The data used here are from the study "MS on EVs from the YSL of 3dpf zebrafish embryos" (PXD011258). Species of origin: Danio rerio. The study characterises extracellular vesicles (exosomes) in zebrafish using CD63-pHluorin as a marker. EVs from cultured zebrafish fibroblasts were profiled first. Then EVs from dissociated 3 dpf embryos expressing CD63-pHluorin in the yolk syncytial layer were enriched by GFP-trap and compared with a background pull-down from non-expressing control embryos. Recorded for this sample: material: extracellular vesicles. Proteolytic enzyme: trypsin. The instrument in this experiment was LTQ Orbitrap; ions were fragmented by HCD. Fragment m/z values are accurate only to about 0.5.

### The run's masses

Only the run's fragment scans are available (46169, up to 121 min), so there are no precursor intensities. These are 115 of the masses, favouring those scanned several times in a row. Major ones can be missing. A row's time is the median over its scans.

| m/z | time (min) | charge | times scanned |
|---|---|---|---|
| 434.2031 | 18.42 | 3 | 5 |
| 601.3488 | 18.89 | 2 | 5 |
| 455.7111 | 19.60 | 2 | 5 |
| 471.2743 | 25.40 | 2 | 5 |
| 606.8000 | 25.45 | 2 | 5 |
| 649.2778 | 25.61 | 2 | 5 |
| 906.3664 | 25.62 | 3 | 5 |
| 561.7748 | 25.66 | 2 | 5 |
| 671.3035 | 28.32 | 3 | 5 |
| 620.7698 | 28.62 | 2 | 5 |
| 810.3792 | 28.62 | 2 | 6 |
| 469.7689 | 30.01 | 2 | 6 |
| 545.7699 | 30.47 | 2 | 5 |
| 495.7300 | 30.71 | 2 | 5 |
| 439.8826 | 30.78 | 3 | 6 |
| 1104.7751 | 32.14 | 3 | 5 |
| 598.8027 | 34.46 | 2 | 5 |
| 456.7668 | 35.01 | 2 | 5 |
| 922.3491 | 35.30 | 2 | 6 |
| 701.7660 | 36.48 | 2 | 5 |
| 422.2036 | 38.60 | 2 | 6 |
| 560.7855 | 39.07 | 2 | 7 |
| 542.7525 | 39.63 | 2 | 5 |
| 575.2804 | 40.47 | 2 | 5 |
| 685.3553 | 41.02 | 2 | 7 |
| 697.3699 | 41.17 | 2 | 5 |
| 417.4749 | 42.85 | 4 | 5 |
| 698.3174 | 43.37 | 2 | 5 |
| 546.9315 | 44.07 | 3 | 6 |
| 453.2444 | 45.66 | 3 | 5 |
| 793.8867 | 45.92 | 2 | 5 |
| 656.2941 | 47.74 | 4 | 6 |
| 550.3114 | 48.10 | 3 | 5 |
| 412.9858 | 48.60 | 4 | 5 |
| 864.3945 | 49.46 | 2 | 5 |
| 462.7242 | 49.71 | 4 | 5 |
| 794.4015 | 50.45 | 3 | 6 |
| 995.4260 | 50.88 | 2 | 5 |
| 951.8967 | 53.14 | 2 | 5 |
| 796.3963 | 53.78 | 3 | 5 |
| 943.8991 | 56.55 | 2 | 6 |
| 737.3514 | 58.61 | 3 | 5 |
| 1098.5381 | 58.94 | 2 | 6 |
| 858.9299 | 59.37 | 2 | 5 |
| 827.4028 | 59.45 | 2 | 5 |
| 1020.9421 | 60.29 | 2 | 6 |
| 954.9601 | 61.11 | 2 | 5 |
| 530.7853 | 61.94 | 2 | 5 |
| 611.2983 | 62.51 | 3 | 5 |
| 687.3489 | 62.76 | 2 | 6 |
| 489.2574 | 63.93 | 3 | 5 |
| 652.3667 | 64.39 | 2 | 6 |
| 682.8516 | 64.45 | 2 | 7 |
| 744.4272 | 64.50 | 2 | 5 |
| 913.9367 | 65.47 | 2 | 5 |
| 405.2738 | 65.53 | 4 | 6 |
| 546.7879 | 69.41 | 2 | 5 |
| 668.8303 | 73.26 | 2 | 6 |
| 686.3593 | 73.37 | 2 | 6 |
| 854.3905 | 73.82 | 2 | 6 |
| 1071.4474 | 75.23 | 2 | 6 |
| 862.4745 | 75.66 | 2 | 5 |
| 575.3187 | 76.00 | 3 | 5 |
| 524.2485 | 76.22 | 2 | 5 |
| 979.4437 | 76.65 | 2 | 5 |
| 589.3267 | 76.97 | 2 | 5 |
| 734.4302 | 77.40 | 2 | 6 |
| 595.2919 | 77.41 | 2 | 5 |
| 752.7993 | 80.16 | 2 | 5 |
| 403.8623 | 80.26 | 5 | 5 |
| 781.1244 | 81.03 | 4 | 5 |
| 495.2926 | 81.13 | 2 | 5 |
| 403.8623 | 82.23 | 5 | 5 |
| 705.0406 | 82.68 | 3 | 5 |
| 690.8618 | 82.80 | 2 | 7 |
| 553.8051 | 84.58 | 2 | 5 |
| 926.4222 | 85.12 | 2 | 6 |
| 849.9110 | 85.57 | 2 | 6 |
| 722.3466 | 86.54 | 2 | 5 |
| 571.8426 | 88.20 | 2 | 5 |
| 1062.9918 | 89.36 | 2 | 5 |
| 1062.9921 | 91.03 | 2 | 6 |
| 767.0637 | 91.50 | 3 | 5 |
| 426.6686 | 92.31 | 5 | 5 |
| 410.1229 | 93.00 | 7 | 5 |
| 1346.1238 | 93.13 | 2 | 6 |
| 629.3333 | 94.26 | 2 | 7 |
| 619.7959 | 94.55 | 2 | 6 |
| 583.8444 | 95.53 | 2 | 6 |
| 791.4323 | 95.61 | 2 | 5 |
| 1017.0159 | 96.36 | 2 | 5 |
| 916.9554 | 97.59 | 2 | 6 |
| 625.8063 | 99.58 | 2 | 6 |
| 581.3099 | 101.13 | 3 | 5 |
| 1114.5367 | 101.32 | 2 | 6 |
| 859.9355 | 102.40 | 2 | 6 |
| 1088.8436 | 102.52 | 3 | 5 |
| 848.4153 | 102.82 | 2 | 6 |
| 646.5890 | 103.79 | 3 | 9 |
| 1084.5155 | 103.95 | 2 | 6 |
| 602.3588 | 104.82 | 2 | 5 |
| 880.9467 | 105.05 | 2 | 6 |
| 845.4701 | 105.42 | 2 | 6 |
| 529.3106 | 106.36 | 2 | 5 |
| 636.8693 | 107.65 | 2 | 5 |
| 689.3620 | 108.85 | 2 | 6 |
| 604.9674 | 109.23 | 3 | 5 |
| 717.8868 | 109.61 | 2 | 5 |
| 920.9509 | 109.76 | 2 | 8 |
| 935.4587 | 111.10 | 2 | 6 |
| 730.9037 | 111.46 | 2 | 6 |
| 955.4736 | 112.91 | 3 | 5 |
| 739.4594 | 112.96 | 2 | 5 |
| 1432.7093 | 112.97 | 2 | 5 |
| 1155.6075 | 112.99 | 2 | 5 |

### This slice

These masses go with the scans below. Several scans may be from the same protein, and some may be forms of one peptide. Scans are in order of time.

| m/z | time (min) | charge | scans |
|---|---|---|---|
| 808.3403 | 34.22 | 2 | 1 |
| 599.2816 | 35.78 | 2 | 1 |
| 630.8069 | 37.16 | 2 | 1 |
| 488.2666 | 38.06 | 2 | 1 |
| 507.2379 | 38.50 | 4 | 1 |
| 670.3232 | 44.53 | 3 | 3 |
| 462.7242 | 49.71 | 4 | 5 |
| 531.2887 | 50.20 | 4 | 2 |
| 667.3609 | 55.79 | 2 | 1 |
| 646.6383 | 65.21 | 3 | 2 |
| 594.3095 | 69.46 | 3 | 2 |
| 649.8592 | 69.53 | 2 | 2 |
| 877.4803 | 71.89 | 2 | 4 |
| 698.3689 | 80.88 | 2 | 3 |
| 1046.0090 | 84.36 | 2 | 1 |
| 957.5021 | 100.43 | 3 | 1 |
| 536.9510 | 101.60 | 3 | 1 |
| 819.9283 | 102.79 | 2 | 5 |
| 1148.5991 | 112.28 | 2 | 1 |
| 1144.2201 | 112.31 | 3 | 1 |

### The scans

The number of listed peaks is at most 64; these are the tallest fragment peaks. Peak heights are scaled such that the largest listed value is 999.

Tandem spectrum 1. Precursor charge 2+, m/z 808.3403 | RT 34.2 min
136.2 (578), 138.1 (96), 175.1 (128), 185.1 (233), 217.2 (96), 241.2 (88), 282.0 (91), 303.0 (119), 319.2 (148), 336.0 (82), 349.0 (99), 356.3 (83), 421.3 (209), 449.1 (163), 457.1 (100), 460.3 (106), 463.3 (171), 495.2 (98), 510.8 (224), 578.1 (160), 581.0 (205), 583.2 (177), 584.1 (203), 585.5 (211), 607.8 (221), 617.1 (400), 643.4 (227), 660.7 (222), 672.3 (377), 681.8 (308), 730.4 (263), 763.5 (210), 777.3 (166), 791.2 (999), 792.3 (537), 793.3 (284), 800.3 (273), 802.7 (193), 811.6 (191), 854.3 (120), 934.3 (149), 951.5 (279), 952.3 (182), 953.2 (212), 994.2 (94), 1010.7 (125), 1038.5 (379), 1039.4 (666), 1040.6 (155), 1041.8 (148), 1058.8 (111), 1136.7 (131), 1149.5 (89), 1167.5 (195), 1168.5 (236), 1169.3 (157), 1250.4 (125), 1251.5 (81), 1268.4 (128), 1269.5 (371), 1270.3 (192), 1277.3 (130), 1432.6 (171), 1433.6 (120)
Peak annotations: 175.1 -> y1, 791.2 -> y6, 951.5 -> y7, 1038.5 -> y8, 1167.5 -> y9, 1268.4 -> y10, 185.1 -> b2, 449.1 -> b4, 578.1 -> b5, 1149.5 -> y9-H2O, 1250.4 -> y10-H2O, 421.3 -> a4, 136.2 -> imm. Y, 792.3 -> y6 M+1, 952.3 -> y7 M+1, 1251.5 -> y10-H2O M+1
Ranked matches:
1. LAYTESC[Carbamidomethyl]PEC[Carbamidomethyl]TER (99%)
Protein: a variant or close relative of Vitellogenin 1 (vtg1, Q1LWN2)

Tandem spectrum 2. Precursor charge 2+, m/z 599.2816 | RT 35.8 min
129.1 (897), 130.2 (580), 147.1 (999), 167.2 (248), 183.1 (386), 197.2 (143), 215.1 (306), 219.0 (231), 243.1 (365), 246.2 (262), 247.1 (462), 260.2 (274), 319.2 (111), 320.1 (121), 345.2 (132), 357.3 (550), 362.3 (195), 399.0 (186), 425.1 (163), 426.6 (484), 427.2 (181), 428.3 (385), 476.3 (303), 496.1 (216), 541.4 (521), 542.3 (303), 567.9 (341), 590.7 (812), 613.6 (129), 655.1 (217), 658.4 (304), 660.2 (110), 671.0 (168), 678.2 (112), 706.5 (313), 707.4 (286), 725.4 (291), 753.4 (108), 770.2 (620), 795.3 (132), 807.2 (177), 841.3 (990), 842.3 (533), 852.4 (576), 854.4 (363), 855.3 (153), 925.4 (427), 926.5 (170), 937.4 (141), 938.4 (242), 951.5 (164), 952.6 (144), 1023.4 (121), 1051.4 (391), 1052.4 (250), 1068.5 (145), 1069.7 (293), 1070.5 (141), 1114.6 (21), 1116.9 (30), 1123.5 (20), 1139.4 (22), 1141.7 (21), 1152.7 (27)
Peak annotations: 147.1 -> y1, 260.2 -> y2, 357.3 -> y3, 428.3 -> y4, 658.4 -> y6, 852.4 -> y7, 426.6 -> y7^2+, 951.5 -> y8, 476.3 -> y8^2+, 247.1 -> b2, 770.2 -> b6, 841.3 -> b7, 938.4 -> b8, 1051.4 -> b9, 129.1 -> y1-H2O, 219.0 -> a2, 1023.4 -> a9, 590.7 -> p-H2O^2+, 842.3 -> b7 M+1, 1052.4 -> b9 M+1
Ranked matches:
1. DMVH[Carbamidomethyl]DDAPLK (70%)
2. something else (30%)
Protein: a variant or close relative of Vitellogenin 1 (vtg1, Q1LWN2), if the peptide is right

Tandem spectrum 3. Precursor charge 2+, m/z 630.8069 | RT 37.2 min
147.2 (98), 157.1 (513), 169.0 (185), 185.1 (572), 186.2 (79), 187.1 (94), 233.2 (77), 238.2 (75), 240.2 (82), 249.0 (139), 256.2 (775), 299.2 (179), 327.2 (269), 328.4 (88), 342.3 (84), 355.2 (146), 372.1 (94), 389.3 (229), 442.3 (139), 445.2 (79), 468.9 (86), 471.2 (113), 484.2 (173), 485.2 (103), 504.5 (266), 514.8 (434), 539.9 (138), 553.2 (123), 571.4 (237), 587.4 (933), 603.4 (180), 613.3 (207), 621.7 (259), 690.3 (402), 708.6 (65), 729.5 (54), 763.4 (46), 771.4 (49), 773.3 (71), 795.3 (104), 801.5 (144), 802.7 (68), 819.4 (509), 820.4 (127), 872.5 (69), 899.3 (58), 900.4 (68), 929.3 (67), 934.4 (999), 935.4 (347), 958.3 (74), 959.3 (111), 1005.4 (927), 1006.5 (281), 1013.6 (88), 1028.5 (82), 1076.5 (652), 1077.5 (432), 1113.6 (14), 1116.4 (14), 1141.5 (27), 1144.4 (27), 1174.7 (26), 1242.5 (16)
Peak annotations: 233.2 -> y2, 389.3 -> y3, 603.4 -> y5, 690.3 -> y6, 819.4 -> y7, 934.4 -> y8, 1005.4 -> y9, 1076.5 -> y10, 587.4 -> y11^2+, 185.1 -> b2, 256.2 -> b3, 327.2 -> b4, 442.3 -> b5, 872.5 -> b9, 1028.5 -> b10, 514.8 -> b10^2+, 1141.5 -> b11, 238.2 -> b3-H2O, 553.2 -> b6-H2O, 157.1 -> a2, 299.2 -> a4, 1113.6 -> a11, 571.4 -> b6 or b11^2+, 621.7 -> p-H2O^2+, 820.4 -> y7 M+1, 935.4 -> y8 M+1, 1006.5 -> y9 M+1, 1077.5 -> y10 M+1
Ranked matches:
1. SPAADESVDRIT (99%)
Protein: a variant or close relative of Vitellogenin 1 (vtg1, Q1LWN2)

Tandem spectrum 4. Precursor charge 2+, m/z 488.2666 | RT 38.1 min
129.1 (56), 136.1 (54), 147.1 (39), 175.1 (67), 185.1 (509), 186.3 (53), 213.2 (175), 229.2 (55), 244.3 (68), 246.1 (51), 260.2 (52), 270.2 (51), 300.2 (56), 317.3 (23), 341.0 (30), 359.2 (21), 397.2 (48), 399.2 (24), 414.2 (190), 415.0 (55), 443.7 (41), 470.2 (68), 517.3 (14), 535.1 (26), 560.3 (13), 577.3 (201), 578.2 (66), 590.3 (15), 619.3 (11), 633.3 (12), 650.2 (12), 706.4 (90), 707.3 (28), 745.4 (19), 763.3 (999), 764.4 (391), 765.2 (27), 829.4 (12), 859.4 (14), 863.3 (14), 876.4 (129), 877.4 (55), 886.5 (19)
Peak annotations: 175.1 -> y1, 246.1 -> y2, 317.3 -> y3, 414.2 -> y4, 577.3 -> y5, 706.4 -> y6, 763.3 -> y7, 876.4 -> y8, 213.2 -> b2, 270.2 -> b3, 399.2 -> b4, 229.2 -> y2-NH3, 300.2 -> y3-NH3, 397.2 -> y4-NH3, 185.1 -> a2, 136.1 -> imm. Y, 578.2 -> y5 M+1, 707.3 -> y6 M+1, 764.4 -> y7 M+1, 877.4 -> y8 M+1
Ranked matches:
1. VLGEYPAAR (99%)
Protein: a variant or close relative of Vitellogenin 1 (vtg1, Q1LWN2)

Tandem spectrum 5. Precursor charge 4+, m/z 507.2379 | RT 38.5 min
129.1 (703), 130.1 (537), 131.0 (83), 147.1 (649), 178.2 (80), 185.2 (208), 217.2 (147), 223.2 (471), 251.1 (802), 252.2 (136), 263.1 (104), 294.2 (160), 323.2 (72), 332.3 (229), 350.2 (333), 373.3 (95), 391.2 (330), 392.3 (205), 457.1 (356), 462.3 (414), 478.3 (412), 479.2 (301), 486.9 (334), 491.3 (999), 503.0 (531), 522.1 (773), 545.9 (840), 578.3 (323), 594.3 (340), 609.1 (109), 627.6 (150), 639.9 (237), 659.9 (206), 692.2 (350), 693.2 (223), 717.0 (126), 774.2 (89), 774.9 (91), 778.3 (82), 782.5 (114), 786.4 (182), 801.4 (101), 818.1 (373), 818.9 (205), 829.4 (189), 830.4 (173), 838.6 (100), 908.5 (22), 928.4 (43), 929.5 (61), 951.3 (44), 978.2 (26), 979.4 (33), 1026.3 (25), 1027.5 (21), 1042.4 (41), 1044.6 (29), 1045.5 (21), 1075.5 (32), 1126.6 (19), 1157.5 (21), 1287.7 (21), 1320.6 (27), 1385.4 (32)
Peak annotations: 147.1 -> y1, 294.2 -> y2, 391.2 -> y3, 462.3 -> y4, 692.2 -> y6, 829.4 -> y7, 928.4 -> y8, 1075.5 -> y9, 659.9 -> y11^2+, 717.0 -> y12^2+, 478.3 -> y12^3+, 838.6 -> y14^2+, 251.1 -> b2, 350.2 -> b3, 594.3 -> b5, 818.1 -> b14^2+, 545.9 -> b14^3+, 578.3 -> b15^3+, 627.6 -> b16^3+, 129.1 -> y1-H2O, 223.2 -> a2, 774.2 -> y13^2+ or b13-H2O^2+, 503.0 -> p-H2O^4+
Ranked matches:
1. HLVEN[Deamidated]NKDM[Oxidation]VHDDAPFK (90%)
2. HLVENN[Deamidated]KDM[Oxidation]VHDDAPFK (5%)
Same sequence; the site is what is uncertain.
Protein: a variant or close relative of Vitellogenin 1 (vtg1, Q1LWN2)

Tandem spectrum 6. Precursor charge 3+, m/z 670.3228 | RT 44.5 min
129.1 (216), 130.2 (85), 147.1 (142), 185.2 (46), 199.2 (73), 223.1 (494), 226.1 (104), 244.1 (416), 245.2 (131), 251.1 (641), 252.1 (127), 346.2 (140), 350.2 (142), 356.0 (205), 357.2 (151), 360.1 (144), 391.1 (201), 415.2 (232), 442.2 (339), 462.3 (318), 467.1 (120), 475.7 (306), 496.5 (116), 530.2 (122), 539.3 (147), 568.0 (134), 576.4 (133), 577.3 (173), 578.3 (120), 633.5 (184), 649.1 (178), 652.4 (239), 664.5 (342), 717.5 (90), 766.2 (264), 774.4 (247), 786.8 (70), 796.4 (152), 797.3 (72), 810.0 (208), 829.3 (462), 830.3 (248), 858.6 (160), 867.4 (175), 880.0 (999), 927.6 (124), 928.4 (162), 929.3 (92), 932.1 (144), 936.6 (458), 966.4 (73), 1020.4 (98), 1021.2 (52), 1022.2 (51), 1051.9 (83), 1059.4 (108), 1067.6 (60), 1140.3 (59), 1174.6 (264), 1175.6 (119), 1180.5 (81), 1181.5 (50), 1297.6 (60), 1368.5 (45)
Against scan 5, this peptide measures about 16.98 Da lighter. Shared peaks include scan 5's b2, b3, y1, y3, y4, y7 and y8. Moved by the same mass, divided by the ion's charge: that scan's b14^2+ to 810.0.
Peak annotations: 147.1 -> y1, 391.1 -> y3, 462.3 -> y4, 577.3 -> y5, 829.3 -> y7, 415.2 -> y7^2+, 928.4 -> y8, 1059.4 -> y9, 530.2 -> y9^2+, 1174.6 -> y10, 880.0 -> y15^2+, 936.6 -> y16^2+, 251.1 -> b2, 350.2 -> b3, 475.7 -> b8^2+, 1180.5 -> b10, 774.4 -> b13^2+, 810.0 -> b14^2+, 858.6 -> b15^2+, 932.1 -> b16^2+, 129.1 -> y1-H2O, 927.6 -> y16-H2O^2+, 223.1 -> a2, 664.5 -> p-H2O^3+, 929.3 -> y8 M+1, 1175.6 -> y10 M+1, 1181.5 -> b10 M+1
Ranked matches:
1. HLVENNKDMVHDDAPFK (99%)
Protein: a variant or close relative of Vitellogenin 1 (vtg1, Q1LWN2)

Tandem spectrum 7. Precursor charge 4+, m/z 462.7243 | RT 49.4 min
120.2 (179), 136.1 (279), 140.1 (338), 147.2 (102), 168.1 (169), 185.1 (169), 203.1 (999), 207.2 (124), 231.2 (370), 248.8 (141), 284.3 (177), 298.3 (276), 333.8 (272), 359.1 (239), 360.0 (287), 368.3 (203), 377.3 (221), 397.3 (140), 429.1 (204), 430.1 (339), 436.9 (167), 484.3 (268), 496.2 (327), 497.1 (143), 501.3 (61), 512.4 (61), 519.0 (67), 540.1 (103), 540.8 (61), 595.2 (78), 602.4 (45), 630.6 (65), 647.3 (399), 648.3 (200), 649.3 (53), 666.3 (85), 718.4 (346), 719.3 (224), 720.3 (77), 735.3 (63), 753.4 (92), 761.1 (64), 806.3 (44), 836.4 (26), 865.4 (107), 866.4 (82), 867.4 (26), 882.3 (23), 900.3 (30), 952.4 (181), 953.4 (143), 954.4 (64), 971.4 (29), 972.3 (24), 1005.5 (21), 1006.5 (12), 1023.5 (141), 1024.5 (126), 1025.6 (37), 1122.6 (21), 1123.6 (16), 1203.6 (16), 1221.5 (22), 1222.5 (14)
Peak annotations: 147.2 -> y1, 397.3 -> y3, 484.3 -> y4, 647.3 -> y5, 718.4 -> y6, 360.0 -> y6^2+, 865.4 -> y7, 952.4 -> y8, 1023.5 -> y9, 512.4 -> y9^2+, 1122.6 -> y10, 630.6 -> y11^2+, 761.1 -> y13^2+, 540.1 -> y14^3+, 231.2 -> b2, 1005.5 -> y9-H2O, 203.1 -> a2, 120.2 -> imm. F, 136.1 -> imm. Y, 648.3 -> y5 M+1, 1006.5 -> y9-H2O M+1, 1123.6 -> y10 M+1
Ranked matches:
1. TEPNM[Oxidation]HVASFAYSHIK (98%)
Protein: a variant or close relative of Vitellogenin 1 (vtg1, Q1LWN2)

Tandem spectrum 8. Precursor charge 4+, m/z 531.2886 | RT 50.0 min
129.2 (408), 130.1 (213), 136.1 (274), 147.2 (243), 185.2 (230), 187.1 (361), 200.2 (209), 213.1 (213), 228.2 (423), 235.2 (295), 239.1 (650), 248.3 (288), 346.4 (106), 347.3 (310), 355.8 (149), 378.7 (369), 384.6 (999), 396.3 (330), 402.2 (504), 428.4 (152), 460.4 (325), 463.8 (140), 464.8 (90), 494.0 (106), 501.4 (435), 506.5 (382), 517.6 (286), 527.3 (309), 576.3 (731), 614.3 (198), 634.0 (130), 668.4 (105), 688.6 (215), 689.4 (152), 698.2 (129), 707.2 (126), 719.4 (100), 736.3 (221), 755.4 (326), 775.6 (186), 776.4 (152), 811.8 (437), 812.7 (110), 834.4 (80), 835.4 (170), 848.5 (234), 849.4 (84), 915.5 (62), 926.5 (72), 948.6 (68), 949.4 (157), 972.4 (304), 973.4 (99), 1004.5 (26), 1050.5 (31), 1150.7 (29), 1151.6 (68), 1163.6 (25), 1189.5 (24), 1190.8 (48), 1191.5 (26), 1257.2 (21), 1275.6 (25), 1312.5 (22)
Peak annotations: 147.2 -> y1, 248.3 -> y2, 347.3 -> y3, 460.4 -> y4, 527.3 -> y9^2+, 1150.7 -> y10, 576.3 -> y10^2+, 384.6 -> y10^3+, 755.4 -> y13^2+, 811.8 -> y14^2+, 239.1 -> b2, 402.2 -> b3, 501.4 -> b4, 614.3 -> b5, 972.4 -> b8, 707.2 -> b12^2+, 775.6 -> b13^2+, 517.6 -> b13^3+, 129.2 -> y1-H2O, 355.8 -> y6^2+ or b6-H2O^2+, 698.2 -> y12^2+ or b12-H2O^2+, 136.1 -> imm. Y, 973.4 -> b8 M+1
Ranked matches:
1. THYVINEDPKTNHIIVTK (99%)
Protein: a variant or close relative of Vitellogenin 1 (vtg1, Q1LWN2)

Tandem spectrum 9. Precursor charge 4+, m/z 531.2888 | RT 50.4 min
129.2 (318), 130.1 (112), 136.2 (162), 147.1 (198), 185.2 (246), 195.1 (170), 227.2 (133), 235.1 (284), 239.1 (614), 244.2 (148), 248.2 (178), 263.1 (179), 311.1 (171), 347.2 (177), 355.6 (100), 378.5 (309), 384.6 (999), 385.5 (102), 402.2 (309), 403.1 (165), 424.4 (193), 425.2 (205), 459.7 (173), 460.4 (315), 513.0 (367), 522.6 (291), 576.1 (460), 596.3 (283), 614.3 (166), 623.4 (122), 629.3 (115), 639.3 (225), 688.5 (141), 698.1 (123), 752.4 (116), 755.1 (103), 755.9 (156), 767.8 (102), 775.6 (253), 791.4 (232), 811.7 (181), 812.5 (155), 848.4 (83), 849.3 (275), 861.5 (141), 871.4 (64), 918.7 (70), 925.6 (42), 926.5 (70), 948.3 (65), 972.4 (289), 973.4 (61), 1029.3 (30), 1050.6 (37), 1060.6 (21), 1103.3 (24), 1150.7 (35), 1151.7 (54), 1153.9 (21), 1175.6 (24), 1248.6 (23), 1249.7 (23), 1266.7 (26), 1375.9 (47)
Same precursor as scan 8 and at about the same time. Shared peaks include that scan's y2, y3, y4, y10, y10^2+, y10^3+, y13^2+ and y14^2+.
Peak annotations: 147.1 -> y1, 248.2 -> y2, 347.2 -> y3, 460.4 -> y4, 925.6 -> y8, 1150.7 -> y10, 576.1 -> y10^2+, 384.6 -> y10^3+, 755.1 -> y13^2+, 811.7 -> y14^2+, 239.1 -> b2, 402.2 -> b3, 614.3 -> b5, 972.4 -> b8, 775.6 -> b13^2+, 129.2 -> y1-H2O, 596.3 -> b5-H2O, 698.1 -> y12^2+ or b12-H2O^2+, 136.2 -> imm. Y, 973.4 -> b8 M+1
Ranked matches:
1. THYVINEDPKTNHIIVTK (99%)
Protein: a variant or close relative of Vitellogenin 1 (vtg1, Q1LWN2)

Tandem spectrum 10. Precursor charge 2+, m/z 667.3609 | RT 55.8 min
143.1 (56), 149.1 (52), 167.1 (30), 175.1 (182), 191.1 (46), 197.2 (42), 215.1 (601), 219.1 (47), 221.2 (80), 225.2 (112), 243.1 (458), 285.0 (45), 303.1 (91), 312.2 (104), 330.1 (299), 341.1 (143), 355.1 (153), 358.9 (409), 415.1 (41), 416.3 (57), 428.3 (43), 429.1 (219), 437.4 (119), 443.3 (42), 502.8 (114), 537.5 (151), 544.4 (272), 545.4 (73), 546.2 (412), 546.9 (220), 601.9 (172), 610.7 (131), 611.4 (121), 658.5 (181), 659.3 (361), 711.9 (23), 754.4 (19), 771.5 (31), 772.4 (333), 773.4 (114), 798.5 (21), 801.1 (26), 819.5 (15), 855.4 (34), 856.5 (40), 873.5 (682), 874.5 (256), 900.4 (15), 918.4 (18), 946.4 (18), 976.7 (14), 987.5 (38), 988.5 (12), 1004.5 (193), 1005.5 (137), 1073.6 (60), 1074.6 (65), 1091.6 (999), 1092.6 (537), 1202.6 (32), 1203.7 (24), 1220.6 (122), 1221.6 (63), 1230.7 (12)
Peak annotations: 175.1 -> y1, 303.1 -> y2, 416.3 -> y3, 544.4 -> y4, 659.3 -> y5, 772.4 -> y6, 873.5 -> y7, 437.4 -> y7^2+, 1004.5 -> y8, 502.8 -> y8^2+, 1091.6 -> y9, 546.2 -> y9^2+, 1220.6 -> y10, 610.7 -> y10^2+, 243.1 -> b2, 330.1 -> b3, 918.4 -> b8, 754.4 -> y6-H2O, 855.4 -> y7-H2O, 856.5 -> y7-NH3, 428.3 -> y7-H2O^2+, 987.5 -> y8-NH3, 1073.6 -> y9-H2O, 1074.6 -> y9-NH3, 537.5 -> y9-H2O^2+, 1202.6 -> y10-H2O, 601.9 -> y10-H2O^2+, 225.2 -> b2-H2O, 312.2 -> b3-H2O, 443.3 -> b4-H2O, 900.4 -> b8-H2O, 215.1 -> a2, 658.5 -> p-H2O^2+, 545.4 -> y4 M+1, 773.4 -> y6 M+1, 874.5 -> y7 M+1, 988.5 -> y8-NH3 M+1, 1005.5 -> y8 M+1, 1092.6 -> y9 M+1, 1221.6 -> y10 M+1
Ranked matches:
1. LESMTLDQLKR (99%)
Protein: a variant or close relative of Vitellogenin 1 (vtg1, Q1LWN2)

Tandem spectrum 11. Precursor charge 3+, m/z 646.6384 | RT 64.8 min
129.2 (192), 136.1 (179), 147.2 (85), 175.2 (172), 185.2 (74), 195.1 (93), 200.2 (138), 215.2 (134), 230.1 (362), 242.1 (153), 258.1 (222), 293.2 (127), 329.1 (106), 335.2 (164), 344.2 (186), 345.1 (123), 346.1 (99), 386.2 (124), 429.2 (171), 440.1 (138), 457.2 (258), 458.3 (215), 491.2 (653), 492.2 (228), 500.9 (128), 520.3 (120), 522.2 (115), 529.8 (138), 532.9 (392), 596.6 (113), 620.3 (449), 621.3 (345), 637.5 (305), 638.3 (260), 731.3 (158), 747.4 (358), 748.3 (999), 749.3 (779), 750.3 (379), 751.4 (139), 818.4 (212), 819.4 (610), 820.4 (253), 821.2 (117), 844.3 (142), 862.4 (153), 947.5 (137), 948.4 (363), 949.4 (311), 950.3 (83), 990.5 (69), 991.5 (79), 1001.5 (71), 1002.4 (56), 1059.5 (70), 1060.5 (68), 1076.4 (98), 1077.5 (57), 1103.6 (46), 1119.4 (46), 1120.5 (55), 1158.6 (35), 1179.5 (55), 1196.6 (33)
Peak annotations: 175.2 -> y1, 335.2 -> y2, 491.2 -> y4, 748.3 -> y7, 819.4 -> y8, 948.4 -> y9, 1076.4 -> y10, 230.1 -> b2, 344.2 -> b3, 457.2 -> b4, 862.4 -> b7, 990.5 -> b8, 1119.4 -> b9, 1059.5 -> y10-NH3, 529.8 -> y10-H2O^2+, 440.1 -> b4-NH3, 844.3 -> b7-H2O, 429.2 -> a4, 620.3 -> y5 or b5, 731.3 -> b6-H2O or y7-NH3, 136.1 -> imm. Y, 492.2 -> y4 M+1, 820.4 -> y8 M+1, 1077.5 -> y10 M+1
Ranked matches:
1. TQNIYELQEAGAQ[Deamidated]GVC[Carbamidomethyl]R (98%)
Protein: a variant or close relative of Vitellogenin 1 (vtg1, Q1LWN2)

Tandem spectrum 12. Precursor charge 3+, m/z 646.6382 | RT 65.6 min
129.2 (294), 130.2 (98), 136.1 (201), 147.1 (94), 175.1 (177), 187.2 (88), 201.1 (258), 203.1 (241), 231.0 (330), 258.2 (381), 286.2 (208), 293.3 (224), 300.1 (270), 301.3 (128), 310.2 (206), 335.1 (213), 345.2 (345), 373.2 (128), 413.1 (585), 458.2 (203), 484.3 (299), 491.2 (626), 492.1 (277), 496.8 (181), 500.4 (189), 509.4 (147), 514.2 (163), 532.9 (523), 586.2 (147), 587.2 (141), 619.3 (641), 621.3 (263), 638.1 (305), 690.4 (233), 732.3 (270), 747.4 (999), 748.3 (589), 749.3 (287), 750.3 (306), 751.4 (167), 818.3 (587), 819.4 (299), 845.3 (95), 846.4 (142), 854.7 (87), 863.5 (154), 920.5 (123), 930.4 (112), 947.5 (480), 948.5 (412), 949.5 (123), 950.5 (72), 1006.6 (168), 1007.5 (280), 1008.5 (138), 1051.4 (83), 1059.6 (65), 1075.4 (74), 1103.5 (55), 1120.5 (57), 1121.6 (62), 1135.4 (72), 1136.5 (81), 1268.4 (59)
The same precursor as scan 11. A modification may sit on another residue here, which would move the fragments between the two sites. Shared peaks include scan 11's y1, y2 and y4.
Peak annotations: 175.1 -> y1, 335.1 -> y2, 491.2 -> y4, 619.3 -> y5, 310.2 -> y5^2+, 690.4 -> y6, 747.4 -> y7, 818.3 -> y8, 947.5 -> y9, 1075.4 -> y10, 854.7 -> y15^2+, 231.0 -> b2, 345.2 -> b3, 458.2 -> b4, 621.3 -> b5, 750.3 -> b6, 863.5 -> b7, 1120.5 -> b9, 930.4 -> y9-NH3, 732.3 -> b6-H2O, 846.4 -> b7-NH3, 1103.5 -> b9-NH3, 203.1 -> a2, 845.3 -> b7-H2O or y15-H2O^2+, 136.1 -> imm. Y, 492.1 -> y4 M+1, 748.3 -> y7 M+1, 751.4 -> b6 M+1, 819.4 -> y8 M+1
Ranked matches:
1. TQ[Deamidated]NIYELQEAGAQGVC[Carbamidomethyl]R (95%)
2. TQN[Deamidated]IYELQEAGAQGVC[Carbamidomethyl]R (5%)
Same sequence; the site is what is uncertain.
Protein: a variant or close relative of Vitellogenin 1 (vtg1, Q1LWN2)

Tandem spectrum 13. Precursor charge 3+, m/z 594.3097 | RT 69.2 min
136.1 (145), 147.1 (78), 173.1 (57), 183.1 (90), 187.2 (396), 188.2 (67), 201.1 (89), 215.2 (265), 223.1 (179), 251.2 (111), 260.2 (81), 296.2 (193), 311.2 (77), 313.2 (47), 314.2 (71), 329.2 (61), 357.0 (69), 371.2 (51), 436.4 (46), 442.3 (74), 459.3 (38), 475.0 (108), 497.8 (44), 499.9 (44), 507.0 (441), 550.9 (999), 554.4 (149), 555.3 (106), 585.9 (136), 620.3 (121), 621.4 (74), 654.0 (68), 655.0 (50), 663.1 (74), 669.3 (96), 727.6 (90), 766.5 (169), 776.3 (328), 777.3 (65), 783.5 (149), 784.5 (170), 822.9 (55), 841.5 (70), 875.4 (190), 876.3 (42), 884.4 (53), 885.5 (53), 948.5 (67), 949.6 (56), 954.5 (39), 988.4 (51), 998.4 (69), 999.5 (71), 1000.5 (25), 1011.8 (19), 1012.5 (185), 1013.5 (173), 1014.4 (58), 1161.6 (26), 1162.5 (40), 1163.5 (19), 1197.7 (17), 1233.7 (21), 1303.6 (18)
Peak annotations: 147.1 -> y1, 884.4 -> y7, 1161.6 -> y9, 1303.6 -> y11, 251.2 -> b2, 620.3 -> b6, 223.1 -> a2, 783.5 -> y6 or b7, 136.1 -> imm. Y
Ranked matches:
1. HILNAAYNTGFRFEK (90%)
Protein: a variant or close relative of Vitellogenin 1 (vtg1, Q1LWN2)

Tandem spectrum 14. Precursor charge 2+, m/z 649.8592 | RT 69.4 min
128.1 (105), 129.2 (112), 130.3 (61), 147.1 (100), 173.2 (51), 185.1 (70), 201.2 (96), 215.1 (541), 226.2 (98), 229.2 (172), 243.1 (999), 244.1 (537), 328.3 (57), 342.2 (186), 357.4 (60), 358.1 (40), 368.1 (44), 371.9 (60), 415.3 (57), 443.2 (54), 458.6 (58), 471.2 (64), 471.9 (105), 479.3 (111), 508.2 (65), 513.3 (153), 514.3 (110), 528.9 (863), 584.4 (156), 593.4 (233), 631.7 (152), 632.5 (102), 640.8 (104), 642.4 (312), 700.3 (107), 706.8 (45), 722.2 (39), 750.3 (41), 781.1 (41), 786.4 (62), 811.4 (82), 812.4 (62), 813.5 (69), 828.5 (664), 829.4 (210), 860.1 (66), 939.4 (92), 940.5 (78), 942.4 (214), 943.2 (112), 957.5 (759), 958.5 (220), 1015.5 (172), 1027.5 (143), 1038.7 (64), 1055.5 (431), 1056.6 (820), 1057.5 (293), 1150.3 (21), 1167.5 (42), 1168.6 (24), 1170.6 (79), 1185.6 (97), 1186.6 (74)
Peak annotations: 147.1 -> y1, 357.4 -> y3, 513.3 -> y4, 642.4 -> y5, 828.5 -> y6, 957.5 -> y7, 479.3 -> y7^2+, 1056.6 -> y8, 528.9 -> y8^2+, 1185.6 -> y9, 593.4 -> y9^2+, 243.1 -> b2, 342.2 -> b3, 471.2 -> b4, 786.4 -> b6, 942.4 -> b7, 471.9 -> b7^2+, 1055.5 -> b8, 226.2 -> y2-H2O, 811.4 -> y6-NH3, 939.4 -> y7-H2O, 1167.5 -> y9-H2O, 584.4 -> y9-H2O^2+, 215.1 -> a2, 443.2 -> a4, 1027.5 -> a8, 640.8 -> p-H2O^2+, 829.4 -> y6 M+1, 943.2 -> b7 M+1, 958.5 -> y7 M+1, 1057.5 -> y8 M+1, 1186.6 -> y9 M+1
Ranked matches:
1. LEVEWERLPK (99%)
Protein: a variant or close relative of Vitellogenin 1 (vtg1, Q1LWN2)

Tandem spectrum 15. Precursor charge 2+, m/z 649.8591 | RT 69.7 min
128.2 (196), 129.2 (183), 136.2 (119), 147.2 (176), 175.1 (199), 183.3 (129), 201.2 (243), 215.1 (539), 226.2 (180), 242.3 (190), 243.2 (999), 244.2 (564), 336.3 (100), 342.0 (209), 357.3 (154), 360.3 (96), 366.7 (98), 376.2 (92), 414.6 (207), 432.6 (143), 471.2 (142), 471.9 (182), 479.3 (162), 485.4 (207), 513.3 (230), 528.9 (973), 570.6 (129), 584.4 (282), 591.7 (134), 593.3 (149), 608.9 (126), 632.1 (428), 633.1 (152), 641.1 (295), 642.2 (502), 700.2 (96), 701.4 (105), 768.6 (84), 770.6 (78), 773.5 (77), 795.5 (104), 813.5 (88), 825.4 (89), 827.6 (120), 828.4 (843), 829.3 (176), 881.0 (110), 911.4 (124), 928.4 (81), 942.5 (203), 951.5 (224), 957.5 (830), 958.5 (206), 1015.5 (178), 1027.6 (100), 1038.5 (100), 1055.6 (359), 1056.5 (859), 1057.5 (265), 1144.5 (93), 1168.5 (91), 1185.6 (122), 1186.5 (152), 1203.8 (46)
Same precursor as scan 14 and at about the same time. The peaks in common include scan 14's y4, y5, y6, y7, y7^2+, y8, y8^2+ and y9.
Peak annotations: 147.2 -> y1, 244.2 -> y2, 357.3 -> y3, 513.3 -> y4, 642.2 -> y5, 828.4 -> y6, 957.5 -> y7, 479.3 -> y7^2+, 1056.5 -> y8, 528.9 -> y8^2+, 1185.6 -> y9, 243.2 -> b2, 471.2 -> b4, 942.5 -> b7, 471.9 -> b7^2+, 1055.6 -> b8, 226.2 -> y2-H2O, 215.1 -> a2, 641.1 -> p-H2O^2+, 829.3 -> y6 M+1, 958.5 -> y7 M+1, 1057.5 -> y8 M+1
Ranked matches:
1. LEVEWERLPK (99%)
Protein: a variant or close relative of Vitellogenin 1 (vtg1, Q1LWN2)

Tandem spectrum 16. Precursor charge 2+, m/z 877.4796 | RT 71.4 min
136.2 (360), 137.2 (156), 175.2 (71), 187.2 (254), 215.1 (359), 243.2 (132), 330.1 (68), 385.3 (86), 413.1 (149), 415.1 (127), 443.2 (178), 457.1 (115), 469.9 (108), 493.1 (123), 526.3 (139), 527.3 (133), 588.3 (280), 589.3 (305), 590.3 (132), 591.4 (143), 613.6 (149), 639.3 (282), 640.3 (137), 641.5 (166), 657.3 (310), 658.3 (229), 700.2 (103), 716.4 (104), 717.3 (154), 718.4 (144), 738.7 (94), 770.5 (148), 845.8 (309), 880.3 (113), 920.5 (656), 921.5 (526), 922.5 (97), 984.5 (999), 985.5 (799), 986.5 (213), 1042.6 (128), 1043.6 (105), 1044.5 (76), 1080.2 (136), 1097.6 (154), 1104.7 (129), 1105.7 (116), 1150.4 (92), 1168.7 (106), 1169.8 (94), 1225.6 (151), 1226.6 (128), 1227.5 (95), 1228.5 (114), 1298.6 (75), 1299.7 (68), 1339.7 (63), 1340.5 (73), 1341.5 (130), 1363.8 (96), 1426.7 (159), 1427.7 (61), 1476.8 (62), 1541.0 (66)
Peak annotations: 175.2 -> y1, 641.5 -> y6, 984.5 -> y9, 1097.6 -> y10, 1168.7 -> y11, 1426.7 -> y13, 215.1 -> b2, 457.1 -> b4, 657.3 -> b6, 639.3 -> b6-H2O, 187.2 -> a2, 770.5 -> b7 or y14^2+, 640.3 -> b6-H2O M+1, 985.5 -> y9 M+1, 1169.8 -> y11 M+1, 1427.7 -> y13 M+1
Ranked matches:
1. TIIEEAIPM[Oxidation]VSGPKPR (99%)
Protein: a variant or close relative of Vitellogenin 1 (vtg1, Q1LWN2)

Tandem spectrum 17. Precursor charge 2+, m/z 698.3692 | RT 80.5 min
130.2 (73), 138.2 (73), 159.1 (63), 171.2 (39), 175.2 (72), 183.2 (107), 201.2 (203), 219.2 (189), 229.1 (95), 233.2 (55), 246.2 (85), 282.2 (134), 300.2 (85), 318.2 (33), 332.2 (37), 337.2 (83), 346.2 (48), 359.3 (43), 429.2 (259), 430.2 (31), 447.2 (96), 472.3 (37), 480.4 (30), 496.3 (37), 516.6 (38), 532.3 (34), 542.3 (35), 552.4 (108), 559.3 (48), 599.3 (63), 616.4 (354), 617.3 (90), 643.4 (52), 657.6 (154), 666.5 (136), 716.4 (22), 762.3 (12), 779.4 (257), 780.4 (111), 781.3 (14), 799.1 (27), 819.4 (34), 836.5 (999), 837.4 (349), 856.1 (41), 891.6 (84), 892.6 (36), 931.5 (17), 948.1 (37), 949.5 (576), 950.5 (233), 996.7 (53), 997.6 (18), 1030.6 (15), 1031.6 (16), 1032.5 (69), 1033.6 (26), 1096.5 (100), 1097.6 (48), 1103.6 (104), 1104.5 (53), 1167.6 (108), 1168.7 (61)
Peak annotations: 175.2 -> y1, 246.2 -> y2, 359.3 -> y3, 472.3 -> y4, 559.3 -> y5, 616.4 -> y6, 779.4 -> y7, 836.5 -> y8, 949.5 -> y9, 1096.5 -> y10, 1167.6 -> y11, 229.1 -> b2, 300.2 -> b3, 447.2 -> b4, 931.5 -> y9-H2O, 282.2 -> b3-H2O, 429.2 -> b4-H2O, 762.3 -> b7-H2O, 201.2 -> a2, 532.3 -> a5, 950.5 -> y9 M+1, 1097.6 -> y10 M+1, 1168.7 -> y11 M+1
Ranked matches:
1. EVAM[Oxidation]LGYGSLIAR (99%)
Protein: a variant or close relative of Vitellogenin 1 (vtg1, Q1LWN2)

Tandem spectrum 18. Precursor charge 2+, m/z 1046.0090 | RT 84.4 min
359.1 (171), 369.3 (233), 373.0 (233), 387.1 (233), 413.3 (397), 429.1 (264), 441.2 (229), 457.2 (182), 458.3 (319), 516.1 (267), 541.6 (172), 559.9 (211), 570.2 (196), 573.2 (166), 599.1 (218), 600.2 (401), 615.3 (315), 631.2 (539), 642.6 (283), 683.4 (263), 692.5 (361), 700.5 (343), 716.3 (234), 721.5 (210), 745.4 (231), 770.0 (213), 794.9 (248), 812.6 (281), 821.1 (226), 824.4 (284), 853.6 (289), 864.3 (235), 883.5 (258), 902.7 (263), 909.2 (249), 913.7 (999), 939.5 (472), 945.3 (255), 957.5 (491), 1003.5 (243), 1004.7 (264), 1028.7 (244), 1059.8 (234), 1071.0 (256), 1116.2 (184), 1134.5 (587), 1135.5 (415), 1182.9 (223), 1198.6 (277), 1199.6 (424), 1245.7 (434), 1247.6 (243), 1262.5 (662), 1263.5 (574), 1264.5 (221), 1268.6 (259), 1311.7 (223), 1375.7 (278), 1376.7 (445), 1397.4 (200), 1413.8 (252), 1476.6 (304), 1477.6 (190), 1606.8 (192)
Peak annotations: 413.3 -> y3, 631.2 -> y5, 1003.5 -> y9, 1134.5 -> y10, 1262.5 -> y11, 1375.7 -> y12, 1476.6 -> y13, 615.3 -> b6, 716.3 -> b7, 957.5 -> b9, 939.5 -> b9-H2O, 458.3 -> a5, 1135.5 -> y10 M+1, 1263.5 -> y11 M+1, 1477.6 -> y13 M+1
Ranked matches:
1. VSADLETIQMTASLAM[Oxidation]HEK (98%)
Protein: a variant or close relative of Vitellogenin 1 (vtg1, Q1LWN2)

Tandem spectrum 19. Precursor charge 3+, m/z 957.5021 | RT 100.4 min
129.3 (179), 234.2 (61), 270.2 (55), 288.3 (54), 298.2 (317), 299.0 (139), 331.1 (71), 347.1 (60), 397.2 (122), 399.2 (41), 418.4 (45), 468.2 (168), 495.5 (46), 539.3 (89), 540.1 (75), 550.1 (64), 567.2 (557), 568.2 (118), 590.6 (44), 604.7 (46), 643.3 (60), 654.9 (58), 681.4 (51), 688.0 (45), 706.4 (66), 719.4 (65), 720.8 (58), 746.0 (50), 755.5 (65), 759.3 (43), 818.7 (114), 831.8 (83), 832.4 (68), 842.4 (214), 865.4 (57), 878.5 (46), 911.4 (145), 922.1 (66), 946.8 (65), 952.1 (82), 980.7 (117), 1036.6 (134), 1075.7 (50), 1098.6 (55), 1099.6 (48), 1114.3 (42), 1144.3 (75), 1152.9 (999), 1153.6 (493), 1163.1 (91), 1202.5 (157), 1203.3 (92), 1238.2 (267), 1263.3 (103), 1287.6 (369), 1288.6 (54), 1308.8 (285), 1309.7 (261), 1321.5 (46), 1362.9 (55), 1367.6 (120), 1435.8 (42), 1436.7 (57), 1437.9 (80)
Peak annotations: 234.2 -> y2, 347.1 -> y3, 418.4 -> y4, 719.4 -> y7, 832.4 -> y8, 1098.6 -> y10, 1308.8 -> y12, 654.9 -> y12^2+, 1436.7 -> y13, 831.8 -> y15^2+, 980.7 -> y18^2+, 1152.9 -> y21^2+, 1202.5 -> y22^2+, 1287.6 -> y24^2+, 1367.6 -> y25^2+, 298.2 -> b2, 397.2 -> b3, 468.2 -> b4, 567.2 -> b5, 911.4 -> b8, 604.7 -> b11^2+, 1321.5 -> b12, 818.7 -> b22^3+, 842.4 -> b23^3+, 1362.9 -> b25^2+, 1153.6 -> b21-H2O^2+, 270.2 -> a2, 539.3 -> a5, 568.2 -> b5 M+1, 1099.6 -> y10 M+1, 1309.7 -> y12 M+1
Ranked matches:
1. HC[Carbamidomethyl]VAVPSC[Carbamidomethyl]PAELLKPIHEITAEAISK (99%)
Protein: a variant or close relative of Vitellogenin 1 (vtg1, Q1LWN2)

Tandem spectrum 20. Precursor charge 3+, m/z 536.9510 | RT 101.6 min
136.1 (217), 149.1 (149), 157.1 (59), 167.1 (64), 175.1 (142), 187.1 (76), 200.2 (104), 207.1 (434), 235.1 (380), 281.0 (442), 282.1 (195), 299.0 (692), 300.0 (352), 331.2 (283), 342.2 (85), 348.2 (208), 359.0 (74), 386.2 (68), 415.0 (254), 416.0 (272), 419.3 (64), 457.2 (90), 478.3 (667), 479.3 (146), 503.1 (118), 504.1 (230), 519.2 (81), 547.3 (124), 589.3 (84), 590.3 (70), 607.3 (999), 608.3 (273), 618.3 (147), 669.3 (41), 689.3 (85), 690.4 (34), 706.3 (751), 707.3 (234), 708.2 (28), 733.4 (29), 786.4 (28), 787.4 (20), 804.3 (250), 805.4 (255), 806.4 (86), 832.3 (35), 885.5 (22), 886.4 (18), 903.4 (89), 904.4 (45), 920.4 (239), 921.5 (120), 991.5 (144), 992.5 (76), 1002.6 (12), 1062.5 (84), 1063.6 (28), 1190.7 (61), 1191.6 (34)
Peak annotations: 175.1 -> y1, 331.2 -> y3, 478.3 -> y4, 607.3 -> y5, 706.3 -> y6, 805.4 -> y7, 920.4 -> y8, 991.5 -> y9, 1062.5 -> y10, 1190.7 -> y12, 235.1 -> b2, 348.2 -> b3, 419.3 -> b4, 547.3 -> b6, 618.3 -> b7, 689.3 -> b8, 804.3 -> b9, 903.4 -> b10, 1002.6 -> b11, 157.1 -> y1-H2O, 589.3 -> y5-H2O, 786.4 -> b9-H2O, 885.5 -> b10-H2O, 207.1 -> a2, 519.2 -> a6, 136.1 -> imm. Y, 479.3 -> y4 M+1, 608.3 -> y5 M+1, 690.4 -> b8 M+1, 707.3 -> y6 M+1, 806.4 -> y7 M+1, 904.4 -> b10 M+1, 921.5 -> y8 M+1, 992.5 -> y9 M+1, 1063.6 -> y10 M+1, 1191.6 -> y12 M+1
Ranked matches:
1. AYLAGAAADVVEFGVR (99%)
Protein: a variant or close relative of Vitellogenin 1 (vtg1, Q1LWN2)

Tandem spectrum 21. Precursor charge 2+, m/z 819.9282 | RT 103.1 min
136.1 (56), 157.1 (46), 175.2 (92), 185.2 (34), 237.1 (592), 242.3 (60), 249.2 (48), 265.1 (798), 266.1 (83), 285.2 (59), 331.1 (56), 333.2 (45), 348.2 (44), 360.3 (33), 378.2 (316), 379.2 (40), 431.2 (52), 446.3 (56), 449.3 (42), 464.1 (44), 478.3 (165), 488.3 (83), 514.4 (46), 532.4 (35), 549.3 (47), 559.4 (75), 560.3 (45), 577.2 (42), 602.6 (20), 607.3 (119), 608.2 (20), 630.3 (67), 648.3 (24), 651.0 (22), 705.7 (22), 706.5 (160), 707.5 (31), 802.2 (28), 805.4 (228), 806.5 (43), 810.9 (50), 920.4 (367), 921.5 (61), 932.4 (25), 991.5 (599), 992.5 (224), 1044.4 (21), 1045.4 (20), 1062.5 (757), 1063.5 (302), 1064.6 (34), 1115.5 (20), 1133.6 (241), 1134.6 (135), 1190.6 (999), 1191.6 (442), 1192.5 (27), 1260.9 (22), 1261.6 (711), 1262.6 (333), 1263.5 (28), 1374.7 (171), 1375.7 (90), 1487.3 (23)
Peak annotations: 175.2 -> y1, 331.1 -> y3, 478.3 -> y4, 607.3 -> y5, 706.5 -> y6, 805.4 -> y7, 920.4 -> y8, 991.5 -> y9, 1062.5 -> y10, 1133.6 -> y11, 1190.6 -> y12, 1261.6 -> y13, 1374.7 -> y14, 265.1 -> b2, 378.2 -> b3, 449.3 -> b4, 577.2 -> b6, 648.3 -> b7, 157.1 -> y1-H2O, 1115.5 -> y11-H2O, 431.2 -> b4-H2O, 488.3 -> b5-H2O, 559.4 -> b6-H2O, 630.3 -> b7-H2O, 237.1 -> a2, 549.3 -> a6, 810.9 -> p-H2O^2+, 136.1 -> imm. Y, 379.2 -> b3 M+1, 608.2 -> y5 M+1, 707.5 -> y6 M+1, 806.5 -> y7 M+1, 921.5 -> y8 M+1, 992.5 -> y9 M+1, 1063.5 -> y10 M+1, 1134.6 -> y11 M+1, 1191.6 -> y12 M+1, 1262.6 -> y13 M+1, 1375.7 -> y14 M+1
Ranked matches:
1. TYLAGAAADVVEFGVR (99%)
Protein: a variant or close relative of Vitellogenin 1 (vtg1, Q1LWN2)

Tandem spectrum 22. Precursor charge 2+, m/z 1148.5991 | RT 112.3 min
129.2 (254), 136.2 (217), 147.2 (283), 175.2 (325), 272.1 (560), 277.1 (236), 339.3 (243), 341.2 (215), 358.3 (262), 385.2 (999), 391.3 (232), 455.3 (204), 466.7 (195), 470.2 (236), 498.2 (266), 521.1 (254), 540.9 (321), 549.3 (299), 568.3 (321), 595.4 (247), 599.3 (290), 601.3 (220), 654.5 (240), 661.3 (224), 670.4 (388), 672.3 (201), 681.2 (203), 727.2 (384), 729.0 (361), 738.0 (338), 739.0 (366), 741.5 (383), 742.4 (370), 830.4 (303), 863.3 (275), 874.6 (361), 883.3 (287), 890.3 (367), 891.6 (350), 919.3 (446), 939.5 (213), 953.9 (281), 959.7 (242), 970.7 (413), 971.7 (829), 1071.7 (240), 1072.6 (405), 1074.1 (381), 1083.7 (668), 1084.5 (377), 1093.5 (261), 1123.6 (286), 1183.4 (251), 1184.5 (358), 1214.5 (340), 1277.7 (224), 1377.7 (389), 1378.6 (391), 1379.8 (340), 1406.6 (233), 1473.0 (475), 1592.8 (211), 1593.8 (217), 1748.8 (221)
Peak annotations: 147.2 -> y1, 391.3 -> y3, 830.4 -> y7, 1071.7 -> y9, 1184.5 -> y10, 874.6 -> y15^2+, 549.3 -> b5, 129.2 -> y1-H2O, 661.3 -> b6-NH3, 358.3 -> a4, 521.1 -> a5, 136.2 -> imm. Y
Ranked matches:
1. GSLQYEFASEILQTPIQLMK (45%)
2. GSLQYEFASEILQTPLQLMK (45%)
Mass alone cannot separate the I and L versions.
Protein: a variant or close relative of Vitellogenin 1 (vtg1, Q1LWN2)

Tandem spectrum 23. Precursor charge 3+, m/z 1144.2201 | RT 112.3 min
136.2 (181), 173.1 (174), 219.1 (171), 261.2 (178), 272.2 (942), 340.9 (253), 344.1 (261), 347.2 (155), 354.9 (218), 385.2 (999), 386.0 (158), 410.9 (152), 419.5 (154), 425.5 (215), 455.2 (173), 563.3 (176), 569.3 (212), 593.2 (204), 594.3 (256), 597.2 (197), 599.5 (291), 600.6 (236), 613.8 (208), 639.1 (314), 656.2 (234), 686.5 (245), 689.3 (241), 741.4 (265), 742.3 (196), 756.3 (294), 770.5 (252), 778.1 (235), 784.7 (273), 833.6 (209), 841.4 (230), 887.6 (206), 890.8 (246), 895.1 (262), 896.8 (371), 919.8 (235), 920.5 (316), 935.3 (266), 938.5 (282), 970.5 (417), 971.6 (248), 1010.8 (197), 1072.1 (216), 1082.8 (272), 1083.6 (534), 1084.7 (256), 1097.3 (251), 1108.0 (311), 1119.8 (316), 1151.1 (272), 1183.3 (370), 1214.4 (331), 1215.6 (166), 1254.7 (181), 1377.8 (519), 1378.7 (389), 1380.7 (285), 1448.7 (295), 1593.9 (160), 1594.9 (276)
Peak annotations: 272.2 -> y2, 385.2 -> y3, 599.5 -> y5, 741.4 -> y7, 970.5 -> y9, 1083.6 -> y10, 1377.8 -> y12, 689.3 -> y12^2+, 1448.7 -> y13, 1119.8 -> y30^3+, 219.1 -> b2, 1108.0 -> b20^2+, 920.5 -> b25^3+, 887.6 -> y18-H2O^2+, 896.8 -> y18^2+ or b24^3+, 136.2 -> imm. Y, 386.0 -> y3 M+1, 971.6 -> y9 M+1, 1084.7 -> y10 M+1, 1378.7 -> y12 M+1
Ranked matches:
1. AFHM[Oxidation]DYYHTPLMIGAAGSAYMINDAATILPR isolated at M+3 (45%)
2. AFHMDYYHTPLM[Oxidation]IGAAGSAYMINDAATILPR isolated at M+3 (40%)
3. something else (15%)
Same sequence; the site is what is uncertain.
Protein: a variant or close relative of Vitellogenin 1 (vtg1, Q1LWN2)

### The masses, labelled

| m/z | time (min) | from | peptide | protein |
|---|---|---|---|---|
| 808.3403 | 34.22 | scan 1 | LAYTESC[Carbamidomethyl]PEC[Carbamidomethyl]TER | a variant or close relative of vtg1 |
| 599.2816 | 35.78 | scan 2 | DMVH[Carbamidomethyl]DDAPLK (uncertain) | a variant or close relative of vtg1, if the peptide is right |
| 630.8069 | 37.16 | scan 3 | SPAADESVDRIT | a variant or close relative of vtg1 |
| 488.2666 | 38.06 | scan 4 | VLGEYPAAR | a variant or close relative of vtg1 |
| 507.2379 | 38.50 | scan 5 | HLVEN[Deamidated]NKDM[Oxidation]VHDDAPFK (site uncertain) | a variant or close relative of vtg1 |
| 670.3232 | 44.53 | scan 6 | HLVENNKDMVHDDAPFK | a variant or close relative of vtg1 |
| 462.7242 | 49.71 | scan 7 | TEPNM[Oxidation]HVASFAYSHIK | a variant or close relative of vtg1 |
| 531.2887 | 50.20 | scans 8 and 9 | THYVINEDPKTNHIIVTK | a variant or close relative of vtg1 |
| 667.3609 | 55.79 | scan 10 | LESMTLDQLKR | a variant or close relative of vtg1 |
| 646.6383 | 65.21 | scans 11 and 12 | TQNIYELQEAGAQ[Deamidated]GVC[Carbamidomethyl]R | a variant or close relative of vtg1 |
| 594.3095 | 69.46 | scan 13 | HILNAAYNTGFRFEK | a variant or close relative of vtg1 |
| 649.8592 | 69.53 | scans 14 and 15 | LEVEWERLPK | a variant or close relative of vtg1 |
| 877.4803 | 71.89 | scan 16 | TIIEEAIPM[Oxidation]VSGPKPR | a variant or close relative of vtg1 |
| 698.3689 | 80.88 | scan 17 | EVAM[Oxidation]LGYGSLIAR | a variant or close relative of vtg1 |
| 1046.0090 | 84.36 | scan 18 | VSADLETIQMTASLAM[Oxidation]HEK | a variant or close relative of vtg1 |
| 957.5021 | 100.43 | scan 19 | HC[Carbamidomethyl]VAVPSC[Carbamidomethyl]PAELLKPIHEITAEAISK | a variant or close relative of vtg1 |
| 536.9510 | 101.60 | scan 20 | AYLAGAAADVVEFGVR | a variant or close relative of vtg1 |
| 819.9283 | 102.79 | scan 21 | TYLAGAAADVVEFGVR | a variant or close relative of vtg1 |
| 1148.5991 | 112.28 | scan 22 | GSLQYEFASEILQTPIQLMK (I or L uncertain) | a variant or close relative of vtg1 |
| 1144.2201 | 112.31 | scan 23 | AFHM[Oxidation]DYYHTPLMIGAAGSAYMINDAATILPR isolated at M+3 (site uncertain) | a variant or close relative of vtg1 |

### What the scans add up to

- Scans 1, 3, 4, 5, 6, 7, 8, 9, 10, 11, 12, 13, 14, 15, 16, 17, 18, 19, 20, 21, 22 and 23: 18 peptides of Vitellogenin 1 (vtg1, Q1LWN2) or of its close relatives. Scan 2 may belong here too.